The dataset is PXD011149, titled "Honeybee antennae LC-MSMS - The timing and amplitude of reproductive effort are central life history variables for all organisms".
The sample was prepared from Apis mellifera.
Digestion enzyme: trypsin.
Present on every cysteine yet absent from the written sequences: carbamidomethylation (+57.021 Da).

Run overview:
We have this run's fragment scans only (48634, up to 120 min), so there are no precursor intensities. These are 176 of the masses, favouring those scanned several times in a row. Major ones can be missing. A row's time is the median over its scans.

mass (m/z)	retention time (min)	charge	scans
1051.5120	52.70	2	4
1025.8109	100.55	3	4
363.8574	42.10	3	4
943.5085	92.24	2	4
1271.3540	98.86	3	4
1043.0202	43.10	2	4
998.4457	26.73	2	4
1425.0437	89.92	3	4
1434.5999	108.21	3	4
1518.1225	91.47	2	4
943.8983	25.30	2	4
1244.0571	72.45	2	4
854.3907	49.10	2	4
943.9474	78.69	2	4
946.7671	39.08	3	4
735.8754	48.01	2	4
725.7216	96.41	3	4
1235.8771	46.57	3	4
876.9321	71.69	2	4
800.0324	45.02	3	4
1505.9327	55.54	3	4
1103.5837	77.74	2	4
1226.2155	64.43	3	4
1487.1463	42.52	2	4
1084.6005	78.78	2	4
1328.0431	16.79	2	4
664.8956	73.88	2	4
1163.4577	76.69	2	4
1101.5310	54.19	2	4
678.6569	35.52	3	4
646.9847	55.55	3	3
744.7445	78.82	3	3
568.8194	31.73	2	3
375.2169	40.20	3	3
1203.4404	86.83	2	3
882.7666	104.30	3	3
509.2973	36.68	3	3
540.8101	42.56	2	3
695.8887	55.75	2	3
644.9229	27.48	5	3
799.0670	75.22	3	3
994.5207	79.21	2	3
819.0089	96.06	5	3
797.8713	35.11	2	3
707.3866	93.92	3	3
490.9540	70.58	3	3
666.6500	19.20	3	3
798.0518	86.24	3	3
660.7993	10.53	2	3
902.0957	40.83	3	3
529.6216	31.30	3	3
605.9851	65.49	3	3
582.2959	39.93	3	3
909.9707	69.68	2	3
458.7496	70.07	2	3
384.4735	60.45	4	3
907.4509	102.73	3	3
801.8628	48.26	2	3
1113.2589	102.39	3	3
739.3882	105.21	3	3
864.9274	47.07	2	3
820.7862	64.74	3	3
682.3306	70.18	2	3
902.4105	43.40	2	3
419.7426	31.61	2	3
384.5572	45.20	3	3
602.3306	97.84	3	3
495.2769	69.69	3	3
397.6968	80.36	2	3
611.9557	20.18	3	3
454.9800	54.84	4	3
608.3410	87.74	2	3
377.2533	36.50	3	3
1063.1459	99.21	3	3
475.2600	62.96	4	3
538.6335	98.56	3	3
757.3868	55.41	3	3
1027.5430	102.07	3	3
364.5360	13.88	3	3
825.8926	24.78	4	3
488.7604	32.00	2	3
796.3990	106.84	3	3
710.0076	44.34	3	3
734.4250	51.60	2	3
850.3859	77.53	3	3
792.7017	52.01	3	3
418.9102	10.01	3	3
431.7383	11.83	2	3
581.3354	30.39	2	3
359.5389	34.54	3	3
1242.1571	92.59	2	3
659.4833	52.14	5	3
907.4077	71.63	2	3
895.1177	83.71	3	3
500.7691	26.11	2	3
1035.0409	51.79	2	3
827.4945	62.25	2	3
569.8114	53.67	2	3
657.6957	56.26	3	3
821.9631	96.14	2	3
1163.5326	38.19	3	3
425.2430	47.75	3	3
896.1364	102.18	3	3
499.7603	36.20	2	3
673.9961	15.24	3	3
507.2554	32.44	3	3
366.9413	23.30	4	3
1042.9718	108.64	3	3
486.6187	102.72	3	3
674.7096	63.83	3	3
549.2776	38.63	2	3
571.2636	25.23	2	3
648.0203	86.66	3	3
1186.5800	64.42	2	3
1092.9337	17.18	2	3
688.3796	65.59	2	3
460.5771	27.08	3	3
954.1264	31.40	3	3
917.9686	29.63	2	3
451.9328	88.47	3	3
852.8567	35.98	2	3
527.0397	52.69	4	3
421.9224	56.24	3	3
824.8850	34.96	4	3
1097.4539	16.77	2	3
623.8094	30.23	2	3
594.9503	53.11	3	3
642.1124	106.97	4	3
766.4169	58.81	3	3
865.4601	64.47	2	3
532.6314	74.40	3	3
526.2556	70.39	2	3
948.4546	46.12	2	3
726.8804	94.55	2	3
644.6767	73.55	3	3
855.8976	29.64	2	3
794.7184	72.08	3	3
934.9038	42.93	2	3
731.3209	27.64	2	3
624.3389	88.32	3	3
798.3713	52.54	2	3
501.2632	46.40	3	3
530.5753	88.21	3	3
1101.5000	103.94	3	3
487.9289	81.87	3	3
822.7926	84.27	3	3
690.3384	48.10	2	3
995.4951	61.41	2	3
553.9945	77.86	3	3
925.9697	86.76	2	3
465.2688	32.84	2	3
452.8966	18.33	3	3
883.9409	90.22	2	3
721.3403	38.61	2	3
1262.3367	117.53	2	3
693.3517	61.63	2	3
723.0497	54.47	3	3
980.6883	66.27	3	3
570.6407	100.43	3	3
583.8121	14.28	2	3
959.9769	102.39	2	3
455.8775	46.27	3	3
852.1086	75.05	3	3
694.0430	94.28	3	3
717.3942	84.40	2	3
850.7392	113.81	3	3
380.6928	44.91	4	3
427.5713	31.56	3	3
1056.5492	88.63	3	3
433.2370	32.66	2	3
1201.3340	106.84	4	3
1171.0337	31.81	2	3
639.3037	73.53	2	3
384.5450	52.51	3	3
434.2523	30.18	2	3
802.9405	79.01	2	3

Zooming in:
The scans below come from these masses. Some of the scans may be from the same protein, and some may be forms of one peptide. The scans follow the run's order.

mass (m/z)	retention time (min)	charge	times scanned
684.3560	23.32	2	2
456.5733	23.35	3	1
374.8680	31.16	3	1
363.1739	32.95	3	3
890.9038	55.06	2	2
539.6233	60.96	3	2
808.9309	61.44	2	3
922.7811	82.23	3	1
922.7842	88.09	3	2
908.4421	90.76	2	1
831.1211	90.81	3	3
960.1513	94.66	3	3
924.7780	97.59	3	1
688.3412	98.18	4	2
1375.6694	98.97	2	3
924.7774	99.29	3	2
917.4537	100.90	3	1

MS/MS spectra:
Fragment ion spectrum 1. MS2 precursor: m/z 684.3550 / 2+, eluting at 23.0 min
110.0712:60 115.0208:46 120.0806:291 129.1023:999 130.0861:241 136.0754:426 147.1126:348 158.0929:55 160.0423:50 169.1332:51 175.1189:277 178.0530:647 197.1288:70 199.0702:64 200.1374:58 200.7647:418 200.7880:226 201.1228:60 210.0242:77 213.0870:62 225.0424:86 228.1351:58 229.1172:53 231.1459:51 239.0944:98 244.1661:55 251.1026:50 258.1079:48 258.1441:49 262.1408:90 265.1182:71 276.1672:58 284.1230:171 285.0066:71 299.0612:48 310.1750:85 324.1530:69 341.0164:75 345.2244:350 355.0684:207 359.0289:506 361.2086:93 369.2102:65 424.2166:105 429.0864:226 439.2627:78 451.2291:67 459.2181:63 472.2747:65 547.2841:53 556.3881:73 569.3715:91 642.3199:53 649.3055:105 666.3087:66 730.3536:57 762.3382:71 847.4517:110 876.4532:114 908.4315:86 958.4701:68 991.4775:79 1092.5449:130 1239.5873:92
Peptide candidates:
  KFTDVSETVVDK	99%
Source protein: Calcium-transporting ATPase (410371, A0A7M7ILF2)
Peak labels: 147.1126 is y1+, 262.1408 is y2+, 361.2086 is y3+, 876.4532 is y8+, 991.4775 is y9+, 1092.5449 is y10+, 1239.5873 is y11+, 276.1672 is b2+, 908.4315 is b8+, 129.1023 is y1-H2O+, 130.0861 is y1-NH3+, 120.0806 is immonium F

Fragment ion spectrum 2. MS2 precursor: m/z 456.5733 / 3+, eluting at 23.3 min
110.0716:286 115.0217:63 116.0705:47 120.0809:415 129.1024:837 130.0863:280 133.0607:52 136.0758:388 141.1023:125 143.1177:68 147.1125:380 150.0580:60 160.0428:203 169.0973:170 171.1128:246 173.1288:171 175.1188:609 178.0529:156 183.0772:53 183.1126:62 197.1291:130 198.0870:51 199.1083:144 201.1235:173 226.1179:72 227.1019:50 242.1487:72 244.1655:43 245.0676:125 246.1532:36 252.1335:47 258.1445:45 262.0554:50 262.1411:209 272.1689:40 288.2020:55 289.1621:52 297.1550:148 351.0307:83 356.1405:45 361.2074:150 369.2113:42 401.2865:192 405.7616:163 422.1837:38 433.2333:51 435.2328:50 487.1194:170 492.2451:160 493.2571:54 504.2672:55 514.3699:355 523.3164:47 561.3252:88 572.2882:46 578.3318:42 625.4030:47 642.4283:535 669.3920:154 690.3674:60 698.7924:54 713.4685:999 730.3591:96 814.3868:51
The same neutral mass as scan 1, at another charge and at about the same time. The peaks in common include that scan's y1+, y2+ and y3+.
Peptide candidates:
  KFTDVSETVVDK	99%
Source protein: Calcium-transporting ATPase (410371, A0A7M7ILF2)
Peak labels: 147.1125 is y1+, 262.1411 is y2+, 361.2074 is y3+, 561.3252 is y5+, 690.3674 is y6+, 492.2451 is b4+, 129.1024 is y1-H2O+, 130.0863 is y1-NH3+, 120.0809 is immonium F

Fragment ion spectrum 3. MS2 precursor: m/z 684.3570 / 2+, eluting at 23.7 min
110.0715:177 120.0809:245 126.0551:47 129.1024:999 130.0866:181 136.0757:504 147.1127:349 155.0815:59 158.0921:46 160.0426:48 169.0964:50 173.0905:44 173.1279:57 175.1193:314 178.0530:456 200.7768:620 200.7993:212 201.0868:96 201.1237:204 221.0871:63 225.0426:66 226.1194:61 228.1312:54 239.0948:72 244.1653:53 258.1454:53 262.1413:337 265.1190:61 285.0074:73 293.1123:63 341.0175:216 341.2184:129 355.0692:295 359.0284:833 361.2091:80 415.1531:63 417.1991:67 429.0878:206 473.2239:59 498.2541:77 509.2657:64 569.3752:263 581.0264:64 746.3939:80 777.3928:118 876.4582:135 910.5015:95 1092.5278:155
Same neutral mass as scan 2, at another charge and at about the same time. Shared peaks include scan 2's y1+, y2+ and y3+.
Peptide candidates:
  KFTDVSETVVDK	99%
Source protein: Calcium-transporting ATPase (410371, A0A7M7ILF2)
Peak labels: 147.1127 is y1+, 262.1413 is y2+, 361.2091 is y3+, 777.3928 is y7+, 876.4582 is y8+, 1092.5278 is y10+, 129.1024 is y1-H2O+, 130.0866 is y1-NH3+, 120.0809 is immonium F

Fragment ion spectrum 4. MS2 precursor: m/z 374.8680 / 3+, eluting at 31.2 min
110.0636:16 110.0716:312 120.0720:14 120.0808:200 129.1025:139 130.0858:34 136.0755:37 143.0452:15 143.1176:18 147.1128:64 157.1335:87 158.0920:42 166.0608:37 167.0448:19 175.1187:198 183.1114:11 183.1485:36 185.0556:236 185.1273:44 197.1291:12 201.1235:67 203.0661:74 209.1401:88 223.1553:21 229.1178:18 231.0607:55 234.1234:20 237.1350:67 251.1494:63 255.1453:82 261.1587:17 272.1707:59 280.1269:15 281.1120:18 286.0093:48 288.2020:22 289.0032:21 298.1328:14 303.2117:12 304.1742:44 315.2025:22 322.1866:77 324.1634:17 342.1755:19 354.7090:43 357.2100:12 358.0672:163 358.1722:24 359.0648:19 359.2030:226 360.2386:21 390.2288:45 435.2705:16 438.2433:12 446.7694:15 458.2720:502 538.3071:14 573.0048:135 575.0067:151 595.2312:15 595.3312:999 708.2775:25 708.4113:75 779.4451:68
Peptide candidates:
  DDIAIHVSPR	99%
Source protein: Galectin (408848, A0A7M7R6Q6)
Peak labels: 175.1187 is y1+, 272.1707 is y2+, 359.2030 is y3+, 458.2720 is y4+, 595.3312 is y5+, 708.4113 is y6+, 354.7090 is y6++, 779.4451 is y7+, 390.2288 is y7++, 446.7694 is y8++, 231.0607 is b2+, 158.0920 is y1-NH3+, 255.1453 is y2-NH3+, 342.1755 is y3-NH3+, 324.1634 is b6-H2O++, 203.0661 is a2+, 157.1335 is IA-CO internal, 185.1273 is IA internal, 201.1235 is DI-CO internal, 209.1401 is HV-CO internal, 223.1553 is IH-CO internal, 229.1178 is DI internal, 237.1350 is HV internal, 251.1494 is IH internal, 322.1866 is AIH internal, 435.2705 is IAIH internal, 110.0716 is immonium H

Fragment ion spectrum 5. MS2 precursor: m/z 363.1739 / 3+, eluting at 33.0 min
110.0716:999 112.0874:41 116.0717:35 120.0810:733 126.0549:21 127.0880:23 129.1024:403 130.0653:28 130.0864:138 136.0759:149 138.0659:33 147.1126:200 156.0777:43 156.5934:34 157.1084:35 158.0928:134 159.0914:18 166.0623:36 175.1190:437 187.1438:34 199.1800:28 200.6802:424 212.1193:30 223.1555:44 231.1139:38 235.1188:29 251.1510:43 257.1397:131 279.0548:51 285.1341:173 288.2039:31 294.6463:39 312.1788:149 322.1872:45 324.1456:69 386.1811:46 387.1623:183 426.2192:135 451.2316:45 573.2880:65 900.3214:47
Peptide candidates:
  HFTEFNHR	99%
Source protein: Galectin (408848, A0A7M7R6Q6)
Peak labels: 175.1190 is y1+, 312.1788 is y2+, 156.5934 is y2++, 426.2192 is y3+, 573.2880 is y4+, 285.1341 is b2+, 386.1811 is b3+, 157.1084 is y1-H2O+, 158.0928 is y1-NH3+, 257.1397 is a2+, 110.0716 is immonium H, 112.0874 is immonium R-NH3, 120.0810 is immonium F

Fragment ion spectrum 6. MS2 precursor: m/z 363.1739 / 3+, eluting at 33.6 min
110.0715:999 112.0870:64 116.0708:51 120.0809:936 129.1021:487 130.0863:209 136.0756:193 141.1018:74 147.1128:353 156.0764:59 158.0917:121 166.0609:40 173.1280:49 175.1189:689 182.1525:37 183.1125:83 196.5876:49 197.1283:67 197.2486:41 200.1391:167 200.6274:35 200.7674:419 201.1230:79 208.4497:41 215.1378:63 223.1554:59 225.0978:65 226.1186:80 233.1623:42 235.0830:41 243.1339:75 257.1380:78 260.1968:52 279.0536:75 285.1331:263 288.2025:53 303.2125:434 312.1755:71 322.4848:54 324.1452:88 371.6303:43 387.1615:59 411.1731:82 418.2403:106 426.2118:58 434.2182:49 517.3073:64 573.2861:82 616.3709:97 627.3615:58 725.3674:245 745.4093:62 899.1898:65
Same precursor as scan 5. The peaks in common include scan 5's b2+, y1+, y2+ and y4+.
Peptide candidates:
  HFTEFNHR	85%
Source protein: Galectin (408848, A0A7M7R6Q6)
Peak labels: 175.1189 is y1+, 312.1755 is y2+, 573.2861 is y4+, 285.1331 is b2+, 158.0917 is y1-NH3+, 257.1380 is a2+, 110.0715 is immonium H, 112.0870 is immonium R-NH3, 120.0809 is immonium F

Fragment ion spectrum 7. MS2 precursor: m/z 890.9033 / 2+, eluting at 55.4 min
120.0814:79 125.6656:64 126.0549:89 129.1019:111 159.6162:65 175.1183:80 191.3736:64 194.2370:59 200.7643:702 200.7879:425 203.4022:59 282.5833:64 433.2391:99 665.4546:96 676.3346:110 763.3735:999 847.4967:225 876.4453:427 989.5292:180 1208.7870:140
Peptide candidates: unknown

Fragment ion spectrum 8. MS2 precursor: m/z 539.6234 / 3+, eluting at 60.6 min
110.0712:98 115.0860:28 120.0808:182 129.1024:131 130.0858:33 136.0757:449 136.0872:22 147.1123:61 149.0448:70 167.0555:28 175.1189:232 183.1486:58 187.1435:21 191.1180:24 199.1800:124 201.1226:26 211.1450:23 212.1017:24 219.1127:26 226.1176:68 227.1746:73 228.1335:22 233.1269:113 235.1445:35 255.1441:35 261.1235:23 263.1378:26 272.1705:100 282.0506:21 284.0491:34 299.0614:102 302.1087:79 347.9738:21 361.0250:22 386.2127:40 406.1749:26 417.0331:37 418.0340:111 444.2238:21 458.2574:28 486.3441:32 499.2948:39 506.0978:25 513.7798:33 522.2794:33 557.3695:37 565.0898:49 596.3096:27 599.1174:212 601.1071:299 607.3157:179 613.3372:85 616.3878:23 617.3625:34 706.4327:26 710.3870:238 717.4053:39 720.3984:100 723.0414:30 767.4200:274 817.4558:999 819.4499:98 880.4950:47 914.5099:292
Peptide candidates:
  FAINYQLGPNLNPR	99%
Source protein: Galectin (408848, A0A7M7R6Q6)
Peak labels: 175.1189 is y1+, 272.1705 is y2+, 386.2127 is y3+, 499.2948 is y4+, 613.3372 is y5+, 710.3870 is y6+, 767.4200 is y7+, 880.4950 is y8+, 219.1127 is b2+, 255.1441 is y2-NH3+, 596.3096 is y5-NH3+, 191.1180 is a2+, 120.0808 is immonium F, 136.0757 is immonium Y
Further peaks fit a co-eluting peptide: YPPLGFLDR, charge 2, m/z 539.29; its peaks: 261.1235 is b2+, 607.3157 is y5+, 720.3984 is y6+, 817.4558 is y7+, 914.5099 is y8+

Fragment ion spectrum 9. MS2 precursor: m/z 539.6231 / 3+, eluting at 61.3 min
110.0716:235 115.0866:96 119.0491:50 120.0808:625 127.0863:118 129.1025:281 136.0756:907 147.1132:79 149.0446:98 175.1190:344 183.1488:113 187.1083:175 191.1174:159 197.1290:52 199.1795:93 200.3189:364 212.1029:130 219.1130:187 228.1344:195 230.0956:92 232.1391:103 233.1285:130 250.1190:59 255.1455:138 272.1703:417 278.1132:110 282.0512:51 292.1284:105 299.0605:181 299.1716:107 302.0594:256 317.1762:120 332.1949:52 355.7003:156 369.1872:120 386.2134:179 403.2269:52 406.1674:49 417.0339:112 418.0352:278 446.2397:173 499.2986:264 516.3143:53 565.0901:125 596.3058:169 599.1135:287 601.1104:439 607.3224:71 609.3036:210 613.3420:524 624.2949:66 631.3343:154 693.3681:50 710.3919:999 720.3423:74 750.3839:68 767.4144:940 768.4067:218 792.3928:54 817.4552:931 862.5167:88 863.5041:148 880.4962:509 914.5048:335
The same precursor as scan 8. The peaks in common include that scan's y1+, y2+, y3+, y4+, y5+, y6+, y7+ and y8+.
Peptide candidates:
  FAINYQLGPNLNPR	99%
Source protein: Galectin (408848, A0A7M7R6Q6)
Peak labels: 175.1190 is y1+, 272.1703 is y2+, 386.2134 is y3+, 499.2986 is y4+, 613.3420 is y5+, 710.3919 is y6+, 355.7003 is y6++, 767.4144 is y7+, 880.4962 is y8+, 219.1130 is b2+, 332.1949 is b3+, 446.2397 is b4+, 609.3036 is b5+, 255.1455 is y2-NH3+, 369.1872 is y3-NH3+, 596.3058 is y5-NH3+, 693.3681 is y6-NH3+, 750.3839 is y7-NH3+, 720.3423 is b6-NH3+, 191.1174 is a2+, 212.1029 is PN internal, 228.1344 is IN internal, 250.1190 is NY-CO internal, 278.1132 is NY internal, 292.1284 is YQ internal, 299.1716 is AIN internal, 120.0808 is immonium F, 136.0756 is immonium Y

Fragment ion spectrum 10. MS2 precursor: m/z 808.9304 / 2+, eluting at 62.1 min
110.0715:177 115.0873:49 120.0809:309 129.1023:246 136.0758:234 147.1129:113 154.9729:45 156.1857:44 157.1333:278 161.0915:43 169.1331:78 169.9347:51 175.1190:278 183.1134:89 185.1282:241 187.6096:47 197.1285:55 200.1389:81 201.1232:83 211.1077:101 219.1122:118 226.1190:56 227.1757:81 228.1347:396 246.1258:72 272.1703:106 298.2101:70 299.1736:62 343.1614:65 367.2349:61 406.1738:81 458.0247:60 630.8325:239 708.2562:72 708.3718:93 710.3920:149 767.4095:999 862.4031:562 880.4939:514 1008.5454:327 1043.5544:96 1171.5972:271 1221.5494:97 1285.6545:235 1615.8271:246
Same neutral mass as scan 9, in a different charge state. The peaks in common include that scan's b2+, y1+, y2+, y6+, y7+ and y8+.
Peptide candidates:
  FAINYQLGPNLNPR	99%
Source protein: Galectin (408848, A0A7M7R6Q6)
Peak labels: 175.1190 is y1+, 272.1703 is y2+, 710.3920 is y6+, 767.4095 is y7+, 880.4939 is y8+, 1008.5454 is y9+, 1171.5972 is y10+, 1285.6545 is y11+, 219.1122 is b2+, 157.1333 is AI-CO internal, 185.1282 is AI internal, 200.1389 is IN-CO internal, 228.1347 is IN internal, 120.0809 is immonium F, 136.0758 is immonium Y

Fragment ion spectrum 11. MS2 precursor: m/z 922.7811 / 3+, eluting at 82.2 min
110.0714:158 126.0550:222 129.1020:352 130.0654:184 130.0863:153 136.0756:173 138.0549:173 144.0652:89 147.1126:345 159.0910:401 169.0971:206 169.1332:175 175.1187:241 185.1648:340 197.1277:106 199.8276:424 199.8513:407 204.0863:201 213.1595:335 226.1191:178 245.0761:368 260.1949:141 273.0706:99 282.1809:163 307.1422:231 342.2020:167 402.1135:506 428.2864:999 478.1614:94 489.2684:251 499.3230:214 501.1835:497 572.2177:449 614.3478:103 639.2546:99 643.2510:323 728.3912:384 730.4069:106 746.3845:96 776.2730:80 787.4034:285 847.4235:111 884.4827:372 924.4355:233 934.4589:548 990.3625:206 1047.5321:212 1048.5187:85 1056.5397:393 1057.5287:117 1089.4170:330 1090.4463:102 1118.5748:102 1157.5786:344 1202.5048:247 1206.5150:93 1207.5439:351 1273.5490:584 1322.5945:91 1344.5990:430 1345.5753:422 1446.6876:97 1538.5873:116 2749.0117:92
Peptide candidates:
  IVEFLQSM(ox)NEISAMTGDGVNDAPALK	95%
Source protein: Calcium-transporting ATPase (410371, A0A7M7ILF2)
Peak labels: 147.1126 is y1+, 260.1949 is y2+, 428.2864 is y4+, 499.3230 is y5+, 614.3478 is y6+, 728.3912 is y7+, 884.4827 is y9+, 1056.5397 is y11+, 1157.5786 is y12+, 1446.6876 is y15+, 213.1595 is b2+, 342.2020 is b3+, 489.2684 is b4+, 730.4069 is b6+, 129.1020 is y1-H2O+, 130.0863 is y1-NH3+, 185.1648 is a2+, 282.1809 is PAL internal, 478.1614 is SM(ox)NE internal

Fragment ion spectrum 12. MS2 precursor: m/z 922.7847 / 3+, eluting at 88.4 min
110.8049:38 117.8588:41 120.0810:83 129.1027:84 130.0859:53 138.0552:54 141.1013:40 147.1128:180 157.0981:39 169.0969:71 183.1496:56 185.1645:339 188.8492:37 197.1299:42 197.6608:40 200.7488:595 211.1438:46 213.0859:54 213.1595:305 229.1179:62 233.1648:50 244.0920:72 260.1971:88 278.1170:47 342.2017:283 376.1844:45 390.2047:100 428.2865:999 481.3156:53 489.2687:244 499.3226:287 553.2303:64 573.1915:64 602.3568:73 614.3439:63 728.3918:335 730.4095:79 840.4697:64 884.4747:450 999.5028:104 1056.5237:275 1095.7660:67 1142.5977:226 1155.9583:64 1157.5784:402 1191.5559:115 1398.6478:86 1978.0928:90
Same precursor as scan 11, but 6 min later. A modification may sit on another residue here, which would move the fragments between the two sites. Recurring here: scan 11's y2+, y4+, y5+, y6+, y7+, y9+, y11+ and y12+.
Peptide candidates:
  IVEFLQSMNEISAM(ox)TGDGVNDAPALK	85%
  IVEFLQSM(ox)NEISAMTGDGVNDAPALK	15%
Source protein: Calcium-transporting ATPase (410371, A0A7M7ILF2)
Peak labels (first sequence): 147.1128 is y1+, 260.1971 is y2+, 428.2865 is y4+, 499.3226 is y5+, 614.3439 is y6+, 728.3918 is y7+, 884.4747 is y9+, 999.5028 is y10+, 1056.5237 is y11+, 1157.5784 is y12+, 213.1595 is b2+, 342.2017 is b3+, 489.2687 is b4+, 602.3568 is b5+, 730.4095 is b6+, 1191.5559 is b10+, 129.1027 is y1-H2O+, 130.0859 is y1-NH3+, 185.1645 is a2+, 141.1013 is AP-CO internal, 157.0981 is GV internal, 169.0969 is AP internal, 229.1179 is VE internal, 244.0920 is NE internal, 376.1844 is VEF internal, 120.0810 is immonium F

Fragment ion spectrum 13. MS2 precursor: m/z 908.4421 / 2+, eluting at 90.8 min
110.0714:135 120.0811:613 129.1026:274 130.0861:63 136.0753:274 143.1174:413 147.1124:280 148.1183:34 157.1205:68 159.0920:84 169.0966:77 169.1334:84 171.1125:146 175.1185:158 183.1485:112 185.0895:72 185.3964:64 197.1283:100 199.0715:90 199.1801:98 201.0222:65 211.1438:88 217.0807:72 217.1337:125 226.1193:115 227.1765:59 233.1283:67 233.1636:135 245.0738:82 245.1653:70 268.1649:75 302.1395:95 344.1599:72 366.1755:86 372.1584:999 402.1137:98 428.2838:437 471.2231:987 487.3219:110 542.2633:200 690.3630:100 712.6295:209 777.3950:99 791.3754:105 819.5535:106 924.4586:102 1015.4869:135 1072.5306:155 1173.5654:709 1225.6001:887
Peptide candidates:
  AVESGFPFGFSIEDVSK	85%
Source protein: Putative hydroxypyruvate isomerase (LOC102654610, A0A7M7MVA9)
Peak labels: 147.1124 is y1+, 690.3630 is y6+, 777.3950 is y7+, 924.4586 is y8+, 1225.6001 is y11+, 171.1125 is b2+, 129.1026 is y1-H2O+, 130.0861 is y1-NH3+, 143.1174 is a2+, 120.0811 is immonium F

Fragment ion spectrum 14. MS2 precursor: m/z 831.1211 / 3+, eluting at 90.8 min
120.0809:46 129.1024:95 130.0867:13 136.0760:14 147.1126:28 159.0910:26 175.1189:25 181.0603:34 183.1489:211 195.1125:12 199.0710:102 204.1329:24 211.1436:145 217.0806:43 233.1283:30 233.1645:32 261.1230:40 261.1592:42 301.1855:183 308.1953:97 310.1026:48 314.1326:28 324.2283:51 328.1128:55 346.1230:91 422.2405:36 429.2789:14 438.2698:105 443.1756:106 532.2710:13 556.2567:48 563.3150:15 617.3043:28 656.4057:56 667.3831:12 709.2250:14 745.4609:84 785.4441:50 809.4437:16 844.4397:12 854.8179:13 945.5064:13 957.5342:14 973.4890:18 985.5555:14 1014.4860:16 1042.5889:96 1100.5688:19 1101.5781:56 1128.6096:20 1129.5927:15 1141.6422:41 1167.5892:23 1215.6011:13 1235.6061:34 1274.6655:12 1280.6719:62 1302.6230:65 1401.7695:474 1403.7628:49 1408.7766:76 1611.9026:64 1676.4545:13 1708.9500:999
Peptide candidates:
  (ac)-SSEPILNPPIPYVGSIEGGLKPGK	99%
Source protein: Galectin (408848, A0A7M7R6Q6)
Peak labels: 147.1126 is y1+, 204.1329 is y2+, 301.1855 is y3+, 429.2789 is y4+, 656.4057 is y7+, 785.4441 is y8+, 985.5555 is y10+, 1042.5889 is y11+, 1141.6422 is y12+, 1401.7695 is y14+, 1611.9026 is y16+, 1708.9500 is y17+, 217.0806 is b2+, 346.1230 is b3+, 443.1756 is b4+, 556.2567 is b5+, 129.1024 is y1-H2O+, 130.0867 is y1-NH3+, 199.0710 is b2-H2O+, 328.1128 is b3-H2O+, 183.1489 is PI-CO internal, 195.1125 is PP internal, 211.1436 is PI internal, 233.1283 is PY-CO internal, 261.1230 is PY internal, 308.1953 is PPI internal, 314.1326 is SEP internal, 324.2283 is PIL internal, 422.2405 is LNPP internal, 438.2698 is PILN internal, 136.0760 is immonium Y

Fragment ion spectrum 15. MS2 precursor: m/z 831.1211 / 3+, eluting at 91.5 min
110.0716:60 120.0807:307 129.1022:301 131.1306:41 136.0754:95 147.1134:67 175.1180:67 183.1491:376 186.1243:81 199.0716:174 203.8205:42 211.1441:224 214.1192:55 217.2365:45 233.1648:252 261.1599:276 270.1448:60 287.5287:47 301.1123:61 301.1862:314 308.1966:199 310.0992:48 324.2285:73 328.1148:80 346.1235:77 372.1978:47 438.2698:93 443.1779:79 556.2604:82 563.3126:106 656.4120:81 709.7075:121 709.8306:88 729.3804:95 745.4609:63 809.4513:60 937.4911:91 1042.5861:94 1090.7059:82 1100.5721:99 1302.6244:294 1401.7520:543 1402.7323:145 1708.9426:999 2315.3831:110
Same precursor as scan 14. The peaks in common include scan 14's b4+, b5+, y1+, y3+, y7+, y11+, y14+ and y17+.
Peptide candidates:
  (ac)-SSEPILNPPIPYVGSIEGGLKPGK	90%
Source protein: Galectin (408848, A0A7M7R6Q6)
Peak labels: 147.1134 is y1+, 301.1862 is y3+, 656.4120 is y7+, 1042.5861 is y11+, 1401.7520 is y14+, 1708.9426 is y17+, 346.1235 is b3+, 443.1779 is b4+, 556.2604 is b5+, 129.1022 is y1-H2O+, 186.1243 is y2-H2O+, 199.0716 is b2-H2O+, 328.1148 is b3-H2O+, 308.1966 is PPI internal, 324.2285 is PIL internal, 438.2698 is PILN internal, 136.0754 is immonium Y

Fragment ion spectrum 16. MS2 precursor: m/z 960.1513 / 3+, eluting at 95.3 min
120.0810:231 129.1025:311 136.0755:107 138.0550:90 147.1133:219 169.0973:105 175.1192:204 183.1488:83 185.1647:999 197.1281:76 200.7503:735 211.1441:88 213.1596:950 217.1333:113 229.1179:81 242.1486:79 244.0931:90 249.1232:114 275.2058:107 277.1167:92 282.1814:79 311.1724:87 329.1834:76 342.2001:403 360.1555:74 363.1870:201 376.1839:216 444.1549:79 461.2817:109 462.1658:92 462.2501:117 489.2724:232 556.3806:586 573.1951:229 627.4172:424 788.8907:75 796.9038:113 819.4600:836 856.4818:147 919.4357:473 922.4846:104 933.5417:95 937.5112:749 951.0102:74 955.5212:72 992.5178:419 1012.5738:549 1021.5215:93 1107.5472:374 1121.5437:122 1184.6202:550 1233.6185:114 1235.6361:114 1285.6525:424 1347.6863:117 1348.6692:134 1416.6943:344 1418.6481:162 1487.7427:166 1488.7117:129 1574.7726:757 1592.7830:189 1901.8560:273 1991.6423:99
Relative to scan 12, this peptide measures about 112.10 Da heavier. The peaks in common include that scan's b2+, b3+, b4+ and y1+.
Peptide candidates:
  IVEFLQSMNEISAMTGDGVNDAPALKK	99%
Source protein: Calcium-transporting ATPase (410371, A0A7M7ILF2)
Peak labels: 147.1133 is y1+, 275.2058 is y2+, 556.3806 is y5+, 627.4172 is y6+, 856.4818 is y8+, 1012.5738 is y10+, 1184.6202 is y12+, 1285.6525 is y13+, 1416.6943 is y14+, 1487.7427 is y15+, 1574.7726 is y16+, 213.1596 is b2+, 342.2001 is b3+, 489.2724 is b4+, 129.1025 is y1-H2O+, 185.1647 is a2+, 169.0973 is AP internal, 229.1179 is VE internal, 242.1486 is LQ internal, 244.0931 is NE internal, 249.1232 is EF-CO internal, 277.1167 is EF internal, 282.1814 is PAL internal, 376.1839 is VEF internal, 462.1658 is SMNE internal, 120.0810 is immonium F

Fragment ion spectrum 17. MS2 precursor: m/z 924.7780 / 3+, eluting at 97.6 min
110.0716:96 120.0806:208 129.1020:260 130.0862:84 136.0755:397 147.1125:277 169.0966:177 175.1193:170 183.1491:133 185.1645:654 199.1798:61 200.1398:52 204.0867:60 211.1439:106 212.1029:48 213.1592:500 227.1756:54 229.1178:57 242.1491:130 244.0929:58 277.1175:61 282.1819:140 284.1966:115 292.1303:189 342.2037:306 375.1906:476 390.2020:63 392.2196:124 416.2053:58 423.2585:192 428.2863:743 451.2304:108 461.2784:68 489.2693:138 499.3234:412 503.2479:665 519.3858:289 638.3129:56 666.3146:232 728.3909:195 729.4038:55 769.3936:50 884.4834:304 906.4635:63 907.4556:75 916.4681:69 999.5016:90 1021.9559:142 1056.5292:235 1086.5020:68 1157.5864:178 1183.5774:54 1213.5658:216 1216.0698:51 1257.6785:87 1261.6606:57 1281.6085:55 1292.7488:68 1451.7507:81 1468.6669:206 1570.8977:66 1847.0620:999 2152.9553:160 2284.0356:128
Relative to scan 12, this peptide measures about 5.98 Da heavier. Recurring here: scan 12's y1+, y4+, y5+, y7+, y9+, y10+, y11+ and y12+.
Peptide candidates:
  IVEFLQSMNEISAMTGDGVNDAPALK + a sodium ion in place of a proton (+21.982 Da) (site open)	90%
Source protein: Calcium-transporting ATPase (410371, A0A7M7ILF2)
Peak labels: 147.1125 is y1+, 428.2863 is y4+, 499.3234 is y5+, 728.3909 is y7+, 884.4834 is y9+, 999.5016 is y10+, 1056.5292 is y11+, 1157.5864 is y12+, 1021.9559 is y20++, 2284.0356 is y22+, 1216.0698 is y23++, 213.1592 is b2+, 342.2037 is b3+, 489.2693 is b4+, 1213.5658 is b10+, 129.1020 is y1-H2O+, 130.0862 is y1-NH3+, 2152.9553 is y21-H2O+, 185.1645 is a2+, 461.2784 is a4+, 169.0966 is AP internal, 229.1178 is VE internal, 242.1491 is LQ internal, 277.1175 is EF internal, 282.1819 is PAL internal, 390.2020 is EFL internal, 120.0806 is immonium F

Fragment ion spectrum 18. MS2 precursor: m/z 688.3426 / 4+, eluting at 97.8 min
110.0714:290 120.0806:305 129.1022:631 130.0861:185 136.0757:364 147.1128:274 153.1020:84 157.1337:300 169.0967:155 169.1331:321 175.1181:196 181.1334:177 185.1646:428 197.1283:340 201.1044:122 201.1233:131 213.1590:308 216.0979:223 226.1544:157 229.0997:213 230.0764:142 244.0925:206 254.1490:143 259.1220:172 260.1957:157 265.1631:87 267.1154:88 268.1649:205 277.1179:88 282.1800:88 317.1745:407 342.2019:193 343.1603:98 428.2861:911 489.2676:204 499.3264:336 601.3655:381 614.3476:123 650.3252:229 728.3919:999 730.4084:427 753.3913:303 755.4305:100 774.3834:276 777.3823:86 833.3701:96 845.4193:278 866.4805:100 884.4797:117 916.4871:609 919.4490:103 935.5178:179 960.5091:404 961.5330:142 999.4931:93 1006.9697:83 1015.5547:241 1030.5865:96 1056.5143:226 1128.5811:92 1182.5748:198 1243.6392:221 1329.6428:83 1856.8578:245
Relative to scan 11, this peptide measures about 15.98 Da lighter. Recurring here: that scan's b6+, y1+, y2+, y4+, y5+, y6+, y7+ and y9+.
Peptide candidates:
  IVEFLQSMNEISAMTGDGVNDAPALK	99%
Source protein: Calcium-transporting ATPase (410371, A0A7M7ILF2)
Peak labels: 147.1128 is y1+, 260.1957 is y2+, 428.2861 is y4+, 499.3264 is y5+, 614.3476 is y6+, 728.3919 is y7+, 884.4797 is y9+, 999.4931 is y10+, 1056.5143 is y11+, 213.1590 is b2+, 342.2019 is b3+, 489.2676 is b4+, 730.4084 is b6+, 129.1022 is y1-H2O+, 130.0861 is y1-NH3+, 866.4805 is y9-H2O+, 185.1646 is a2+, 230.0764 is GDG internal, 282.1800 is PAL internal, 120.0806 is immonium F

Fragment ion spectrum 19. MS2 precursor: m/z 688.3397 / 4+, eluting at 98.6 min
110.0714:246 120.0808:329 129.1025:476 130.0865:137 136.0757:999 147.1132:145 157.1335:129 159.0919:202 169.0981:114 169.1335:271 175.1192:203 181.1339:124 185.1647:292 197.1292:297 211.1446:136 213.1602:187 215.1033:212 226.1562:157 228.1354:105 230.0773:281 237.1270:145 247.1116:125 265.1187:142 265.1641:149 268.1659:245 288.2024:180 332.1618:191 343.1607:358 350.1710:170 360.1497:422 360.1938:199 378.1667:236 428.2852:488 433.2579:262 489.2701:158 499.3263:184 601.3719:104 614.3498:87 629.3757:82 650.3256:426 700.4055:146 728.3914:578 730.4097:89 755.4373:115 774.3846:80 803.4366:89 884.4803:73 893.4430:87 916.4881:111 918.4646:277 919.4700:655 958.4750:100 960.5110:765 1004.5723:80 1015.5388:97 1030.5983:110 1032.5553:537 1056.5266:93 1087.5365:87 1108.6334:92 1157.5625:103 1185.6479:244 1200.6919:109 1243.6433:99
The same precursor as scan 18. Recurring here: that scan's b6+, y1+, y4+, y5+, y6+, y7+, y9+ and y11+.
Peptide candidates:
  IVEFLQSMNEISAMTGDGVNDAPALK	90%
Source protein: Calcium-transporting ATPase (410371, A0A7M7ILF2)
Peak labels: 147.1132 is y1+, 428.2852 is y4+, 499.3263 is y5+, 614.3498 is y6+, 728.3914 is y7+, 884.4803 is y9+, 1056.5266 is y11+, 1157.5625 is y12+, 213.1602 is b2+, 489.2701 is b4+, 730.4097 is b6+, 129.1025 is y1-H2O+, 130.0865 is y1-NH3+, 185.1647 is a2+, 230.0773 is GDG internal, 120.0808 is immonium F

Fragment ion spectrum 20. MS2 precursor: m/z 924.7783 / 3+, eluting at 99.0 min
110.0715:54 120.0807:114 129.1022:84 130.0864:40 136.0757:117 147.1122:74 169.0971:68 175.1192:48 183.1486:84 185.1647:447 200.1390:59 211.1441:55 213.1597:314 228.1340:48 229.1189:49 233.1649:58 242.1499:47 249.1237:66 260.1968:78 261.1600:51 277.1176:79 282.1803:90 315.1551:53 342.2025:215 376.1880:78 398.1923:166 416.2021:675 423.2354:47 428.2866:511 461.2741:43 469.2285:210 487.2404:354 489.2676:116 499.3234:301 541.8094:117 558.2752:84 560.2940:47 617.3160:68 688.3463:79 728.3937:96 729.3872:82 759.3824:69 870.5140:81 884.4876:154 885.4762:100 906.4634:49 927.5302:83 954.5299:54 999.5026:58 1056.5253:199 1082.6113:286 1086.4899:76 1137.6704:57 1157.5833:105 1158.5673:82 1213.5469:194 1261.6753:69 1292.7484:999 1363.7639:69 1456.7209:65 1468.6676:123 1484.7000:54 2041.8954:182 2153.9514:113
The same precursor as scan 17. Shared peaks include that scan's y1+, y4+, y5+, y7+, y9+, y10+, y11+ and y12+.
Peptide candidates:
  IVEFLQSMNEISAMTGDGVNDAPALK with a sodium ion in place of a proton (+21.982 Da) (unlocalised)	90%
Source protein: Calcium-transporting ATPase (410371, A0A7M7ILF2)
Peak labels: 147.1122 is y1+, 260.1968 is y2+, 428.2866 is y4+, 499.3234 is y5+, 728.3937 is y7+, 884.4876 is y9+, 999.5026 is y10+, 1056.5253 is y11+, 1157.5833 is y12+, 213.1597 is b2+, 342.2025 is b3+, 489.2676 is b4+, 1213.5469 is b10+, 1484.7000 is b13+, 129.1022 is y1-H2O+, 130.0864 is y1-NH3+, 2153.9514 is y21-NH3+, 185.1647 is a2+, 461.2741 is a4+, 282.1803 is PAL internal, 376.1880 is VEF internal, 120.0807 is immonium F

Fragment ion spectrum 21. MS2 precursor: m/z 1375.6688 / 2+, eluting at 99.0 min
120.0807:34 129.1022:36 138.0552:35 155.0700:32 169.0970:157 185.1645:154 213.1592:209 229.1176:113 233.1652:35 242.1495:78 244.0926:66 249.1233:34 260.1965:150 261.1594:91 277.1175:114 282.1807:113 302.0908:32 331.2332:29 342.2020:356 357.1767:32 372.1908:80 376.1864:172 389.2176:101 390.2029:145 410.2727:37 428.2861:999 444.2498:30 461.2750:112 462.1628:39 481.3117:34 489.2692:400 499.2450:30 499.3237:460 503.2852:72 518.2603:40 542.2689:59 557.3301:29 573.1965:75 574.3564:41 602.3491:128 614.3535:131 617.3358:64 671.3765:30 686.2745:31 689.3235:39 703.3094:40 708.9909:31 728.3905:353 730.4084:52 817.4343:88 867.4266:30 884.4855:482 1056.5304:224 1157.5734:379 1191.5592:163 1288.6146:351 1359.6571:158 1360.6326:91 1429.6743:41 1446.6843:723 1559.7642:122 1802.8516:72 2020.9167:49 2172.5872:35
The same neutral mass as scan 19, at another charge and at about the same time. The peaks in common include that scan's b6+, y4+, y5+, y6+, y7+, y9+, y11+ and y12+.
Peptide candidates:
  IVEFLQSMNEISAMTGDGVNDAPALK	99%
Source protein: Calcium-transporting ATPase (410371, A0A7M7ILF2)
Peak labels: 260.1965 is y2+, 331.2332 is y3+, 428.2861 is y4+, 499.3237 is y5+, 614.3535 is y6+, 728.3905 is y7+, 884.4855 is y9+, 1056.5304 is y11+, 1157.5734 is y12+, 1288.6146 is y13+, 1359.6571 is y14+, 1446.6843 is y15+, 1559.7642 is y16+, 1802.8516 is y18+, 2020.9167 is y20+, 213.1592 is b2+, 342.2020 is b3+, 489.2692 is b4+, 602.3491 is b5+, 730.4084 is b6+, 817.4343 is b7+, 1191.5592 is b10+, 129.1022 is y1-H2O+, 410.2727 is y4-H2O+, 1429.6743 is y15-NH3+, 185.1645 is a2+, 461.2750 is a4+, 574.3564 is a5+, 169.0970 is AP internal, 229.1176 is VE internal, 233.1652 is FL-CO internal, 242.1495 is LQ internal, 244.0926 is NE internal, 249.1233 is EF-CO internal, 261.1594 is FL internal, 277.1175 is EF internal, 282.1807 is PAL internal, 357.1767 is NEI internal, 372.1908 is EFL-H2O internal, 376.1864 is VEF internal, 389.2176 is FLQ internal, 390.2029 is EFL internal, 462.1628 is SMNE internal, 518.2603 is EFLQ internal, 120.0807 is immonium F

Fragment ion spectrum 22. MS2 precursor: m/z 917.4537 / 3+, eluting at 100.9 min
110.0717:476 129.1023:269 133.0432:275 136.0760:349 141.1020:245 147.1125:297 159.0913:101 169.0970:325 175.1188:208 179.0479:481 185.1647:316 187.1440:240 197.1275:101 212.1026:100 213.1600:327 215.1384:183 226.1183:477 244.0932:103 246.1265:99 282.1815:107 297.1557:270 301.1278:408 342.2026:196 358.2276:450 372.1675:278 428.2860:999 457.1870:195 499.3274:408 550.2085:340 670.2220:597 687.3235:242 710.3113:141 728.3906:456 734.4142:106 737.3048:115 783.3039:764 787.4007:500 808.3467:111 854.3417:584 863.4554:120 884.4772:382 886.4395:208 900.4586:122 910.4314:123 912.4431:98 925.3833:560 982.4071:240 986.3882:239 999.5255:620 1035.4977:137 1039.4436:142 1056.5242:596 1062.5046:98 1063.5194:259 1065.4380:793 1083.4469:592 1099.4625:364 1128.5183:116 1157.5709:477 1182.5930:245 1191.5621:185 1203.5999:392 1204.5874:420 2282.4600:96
The same neutral mass as scan 18, at another charge, but 3 min later. Shared peaks include that scan's b2+, b3+, y1+, y4+, y5+, y7+, y9+ and y11+.
Peptide candidates:
  IVEFLQSMNEISAMTGDGVNDAPALK	90%
Source protein: Calcium-transporting ATPase (410371, A0A7M7ILF2)
Peak labels: 147.1125 is y1+, 428.2860 is y4+, 499.3274 is y5+, 728.3906 is y7+, 884.4772 is y9+, 999.5255 is y10+, 1056.5242 is y11+, 1157.5709 is y12+, 213.1600 is b2+, 342.2026 is b3+, 1191.5621 is b10+, 129.1023 is y1-H2O+, 185.1647 is a2+, 282.1815 is PAL internal

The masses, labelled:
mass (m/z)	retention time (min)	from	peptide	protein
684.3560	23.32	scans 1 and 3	KFTDVSETVVDK	Calcium-transporting ATPase (A0A7M7ILF2)
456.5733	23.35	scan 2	KFTDVSETVVDK	Calcium-transporting ATPase (A0A7M7ILF2)
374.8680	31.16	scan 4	DDIAIHVSPR	Galectin (A0A7M7R6Q6)
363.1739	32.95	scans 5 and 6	HFTEFNHR	Galectin (A0A7M7R6Q6)
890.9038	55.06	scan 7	unassigned	-
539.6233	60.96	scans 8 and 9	FAINYQLGPNLNPR	Galectin (A0A7M7R6Q6)
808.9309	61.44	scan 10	FAINYQLGPNLNPR	Galectin (A0A7M7R6Q6)
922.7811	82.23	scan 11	IVEFLQSM(ox)NEISAMTGDGVNDAPALK	Calcium-transporting ATPase (A0A7M7ILF2)
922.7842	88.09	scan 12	IVEFLQSMNEISAM(ox)TGDGVNDAPALK (site uncertain)	Calcium-transporting ATPase (A0A7M7ILF2)
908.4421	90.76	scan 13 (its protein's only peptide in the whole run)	AVESGFPFGFSIEDVSK	Putative hydroxypyruvate isomerase (A0A7M7MVA9) (rests on one peptide)
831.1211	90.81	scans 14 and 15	(ac)-SSEPILNPPIPYVGSIEGGLKPGK	Galectin (A0A7M7R6Q6)
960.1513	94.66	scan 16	IVEFLQSMNEISAMTGDGVNDAPALKK	Calcium-transporting ATPase (A0A7M7ILF2)
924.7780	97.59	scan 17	IVEFLQSMNEISAMTGDGVNDAPALK and a sodium ion in place of a proton (+21.982 Da), position not fixed by the fragments	Calcium-transporting ATPase (A0A7M7ILF2)
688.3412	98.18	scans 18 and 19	IVEFLQSMNEISAMTGDGVNDAPALK	Calcium-transporting ATPase (A0A7M7ILF2)
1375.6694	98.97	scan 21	IVEFLQSMNEISAMTGDGVNDAPALK	Calcium-transporting ATPase (A0A7M7ILF2)
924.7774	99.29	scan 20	IVEFLQSMNEISAMTGDGVNDAPALK with a sodium ion in place of a proton (+21.982 Da) (unlocalised)	Calcium-transporting ATPase (A0A7M7ILF2)
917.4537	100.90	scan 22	IVEFLQSMNEISAMTGDGVNDAPALK	Calcium-transporting ATPase (A0A7M7ILF2)

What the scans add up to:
- Scans 1, 2, 3, 11, 12, 16, 17, 18, 19, 20, 21 and 22: 3 peptides of Calcium-transporting ATPase (410371, A0A7M7ILF2). These scans cover residues 687-713 and 990-1001 of its 1003 residues.
- Scans 4, 5, 6, 8, 9, 10, 14 and 15: 4 peptides of Galectin (408848, A0A7M7R6Q6). These scans cover residues 2-25, 40-63 and 115-122 of its 482 residues.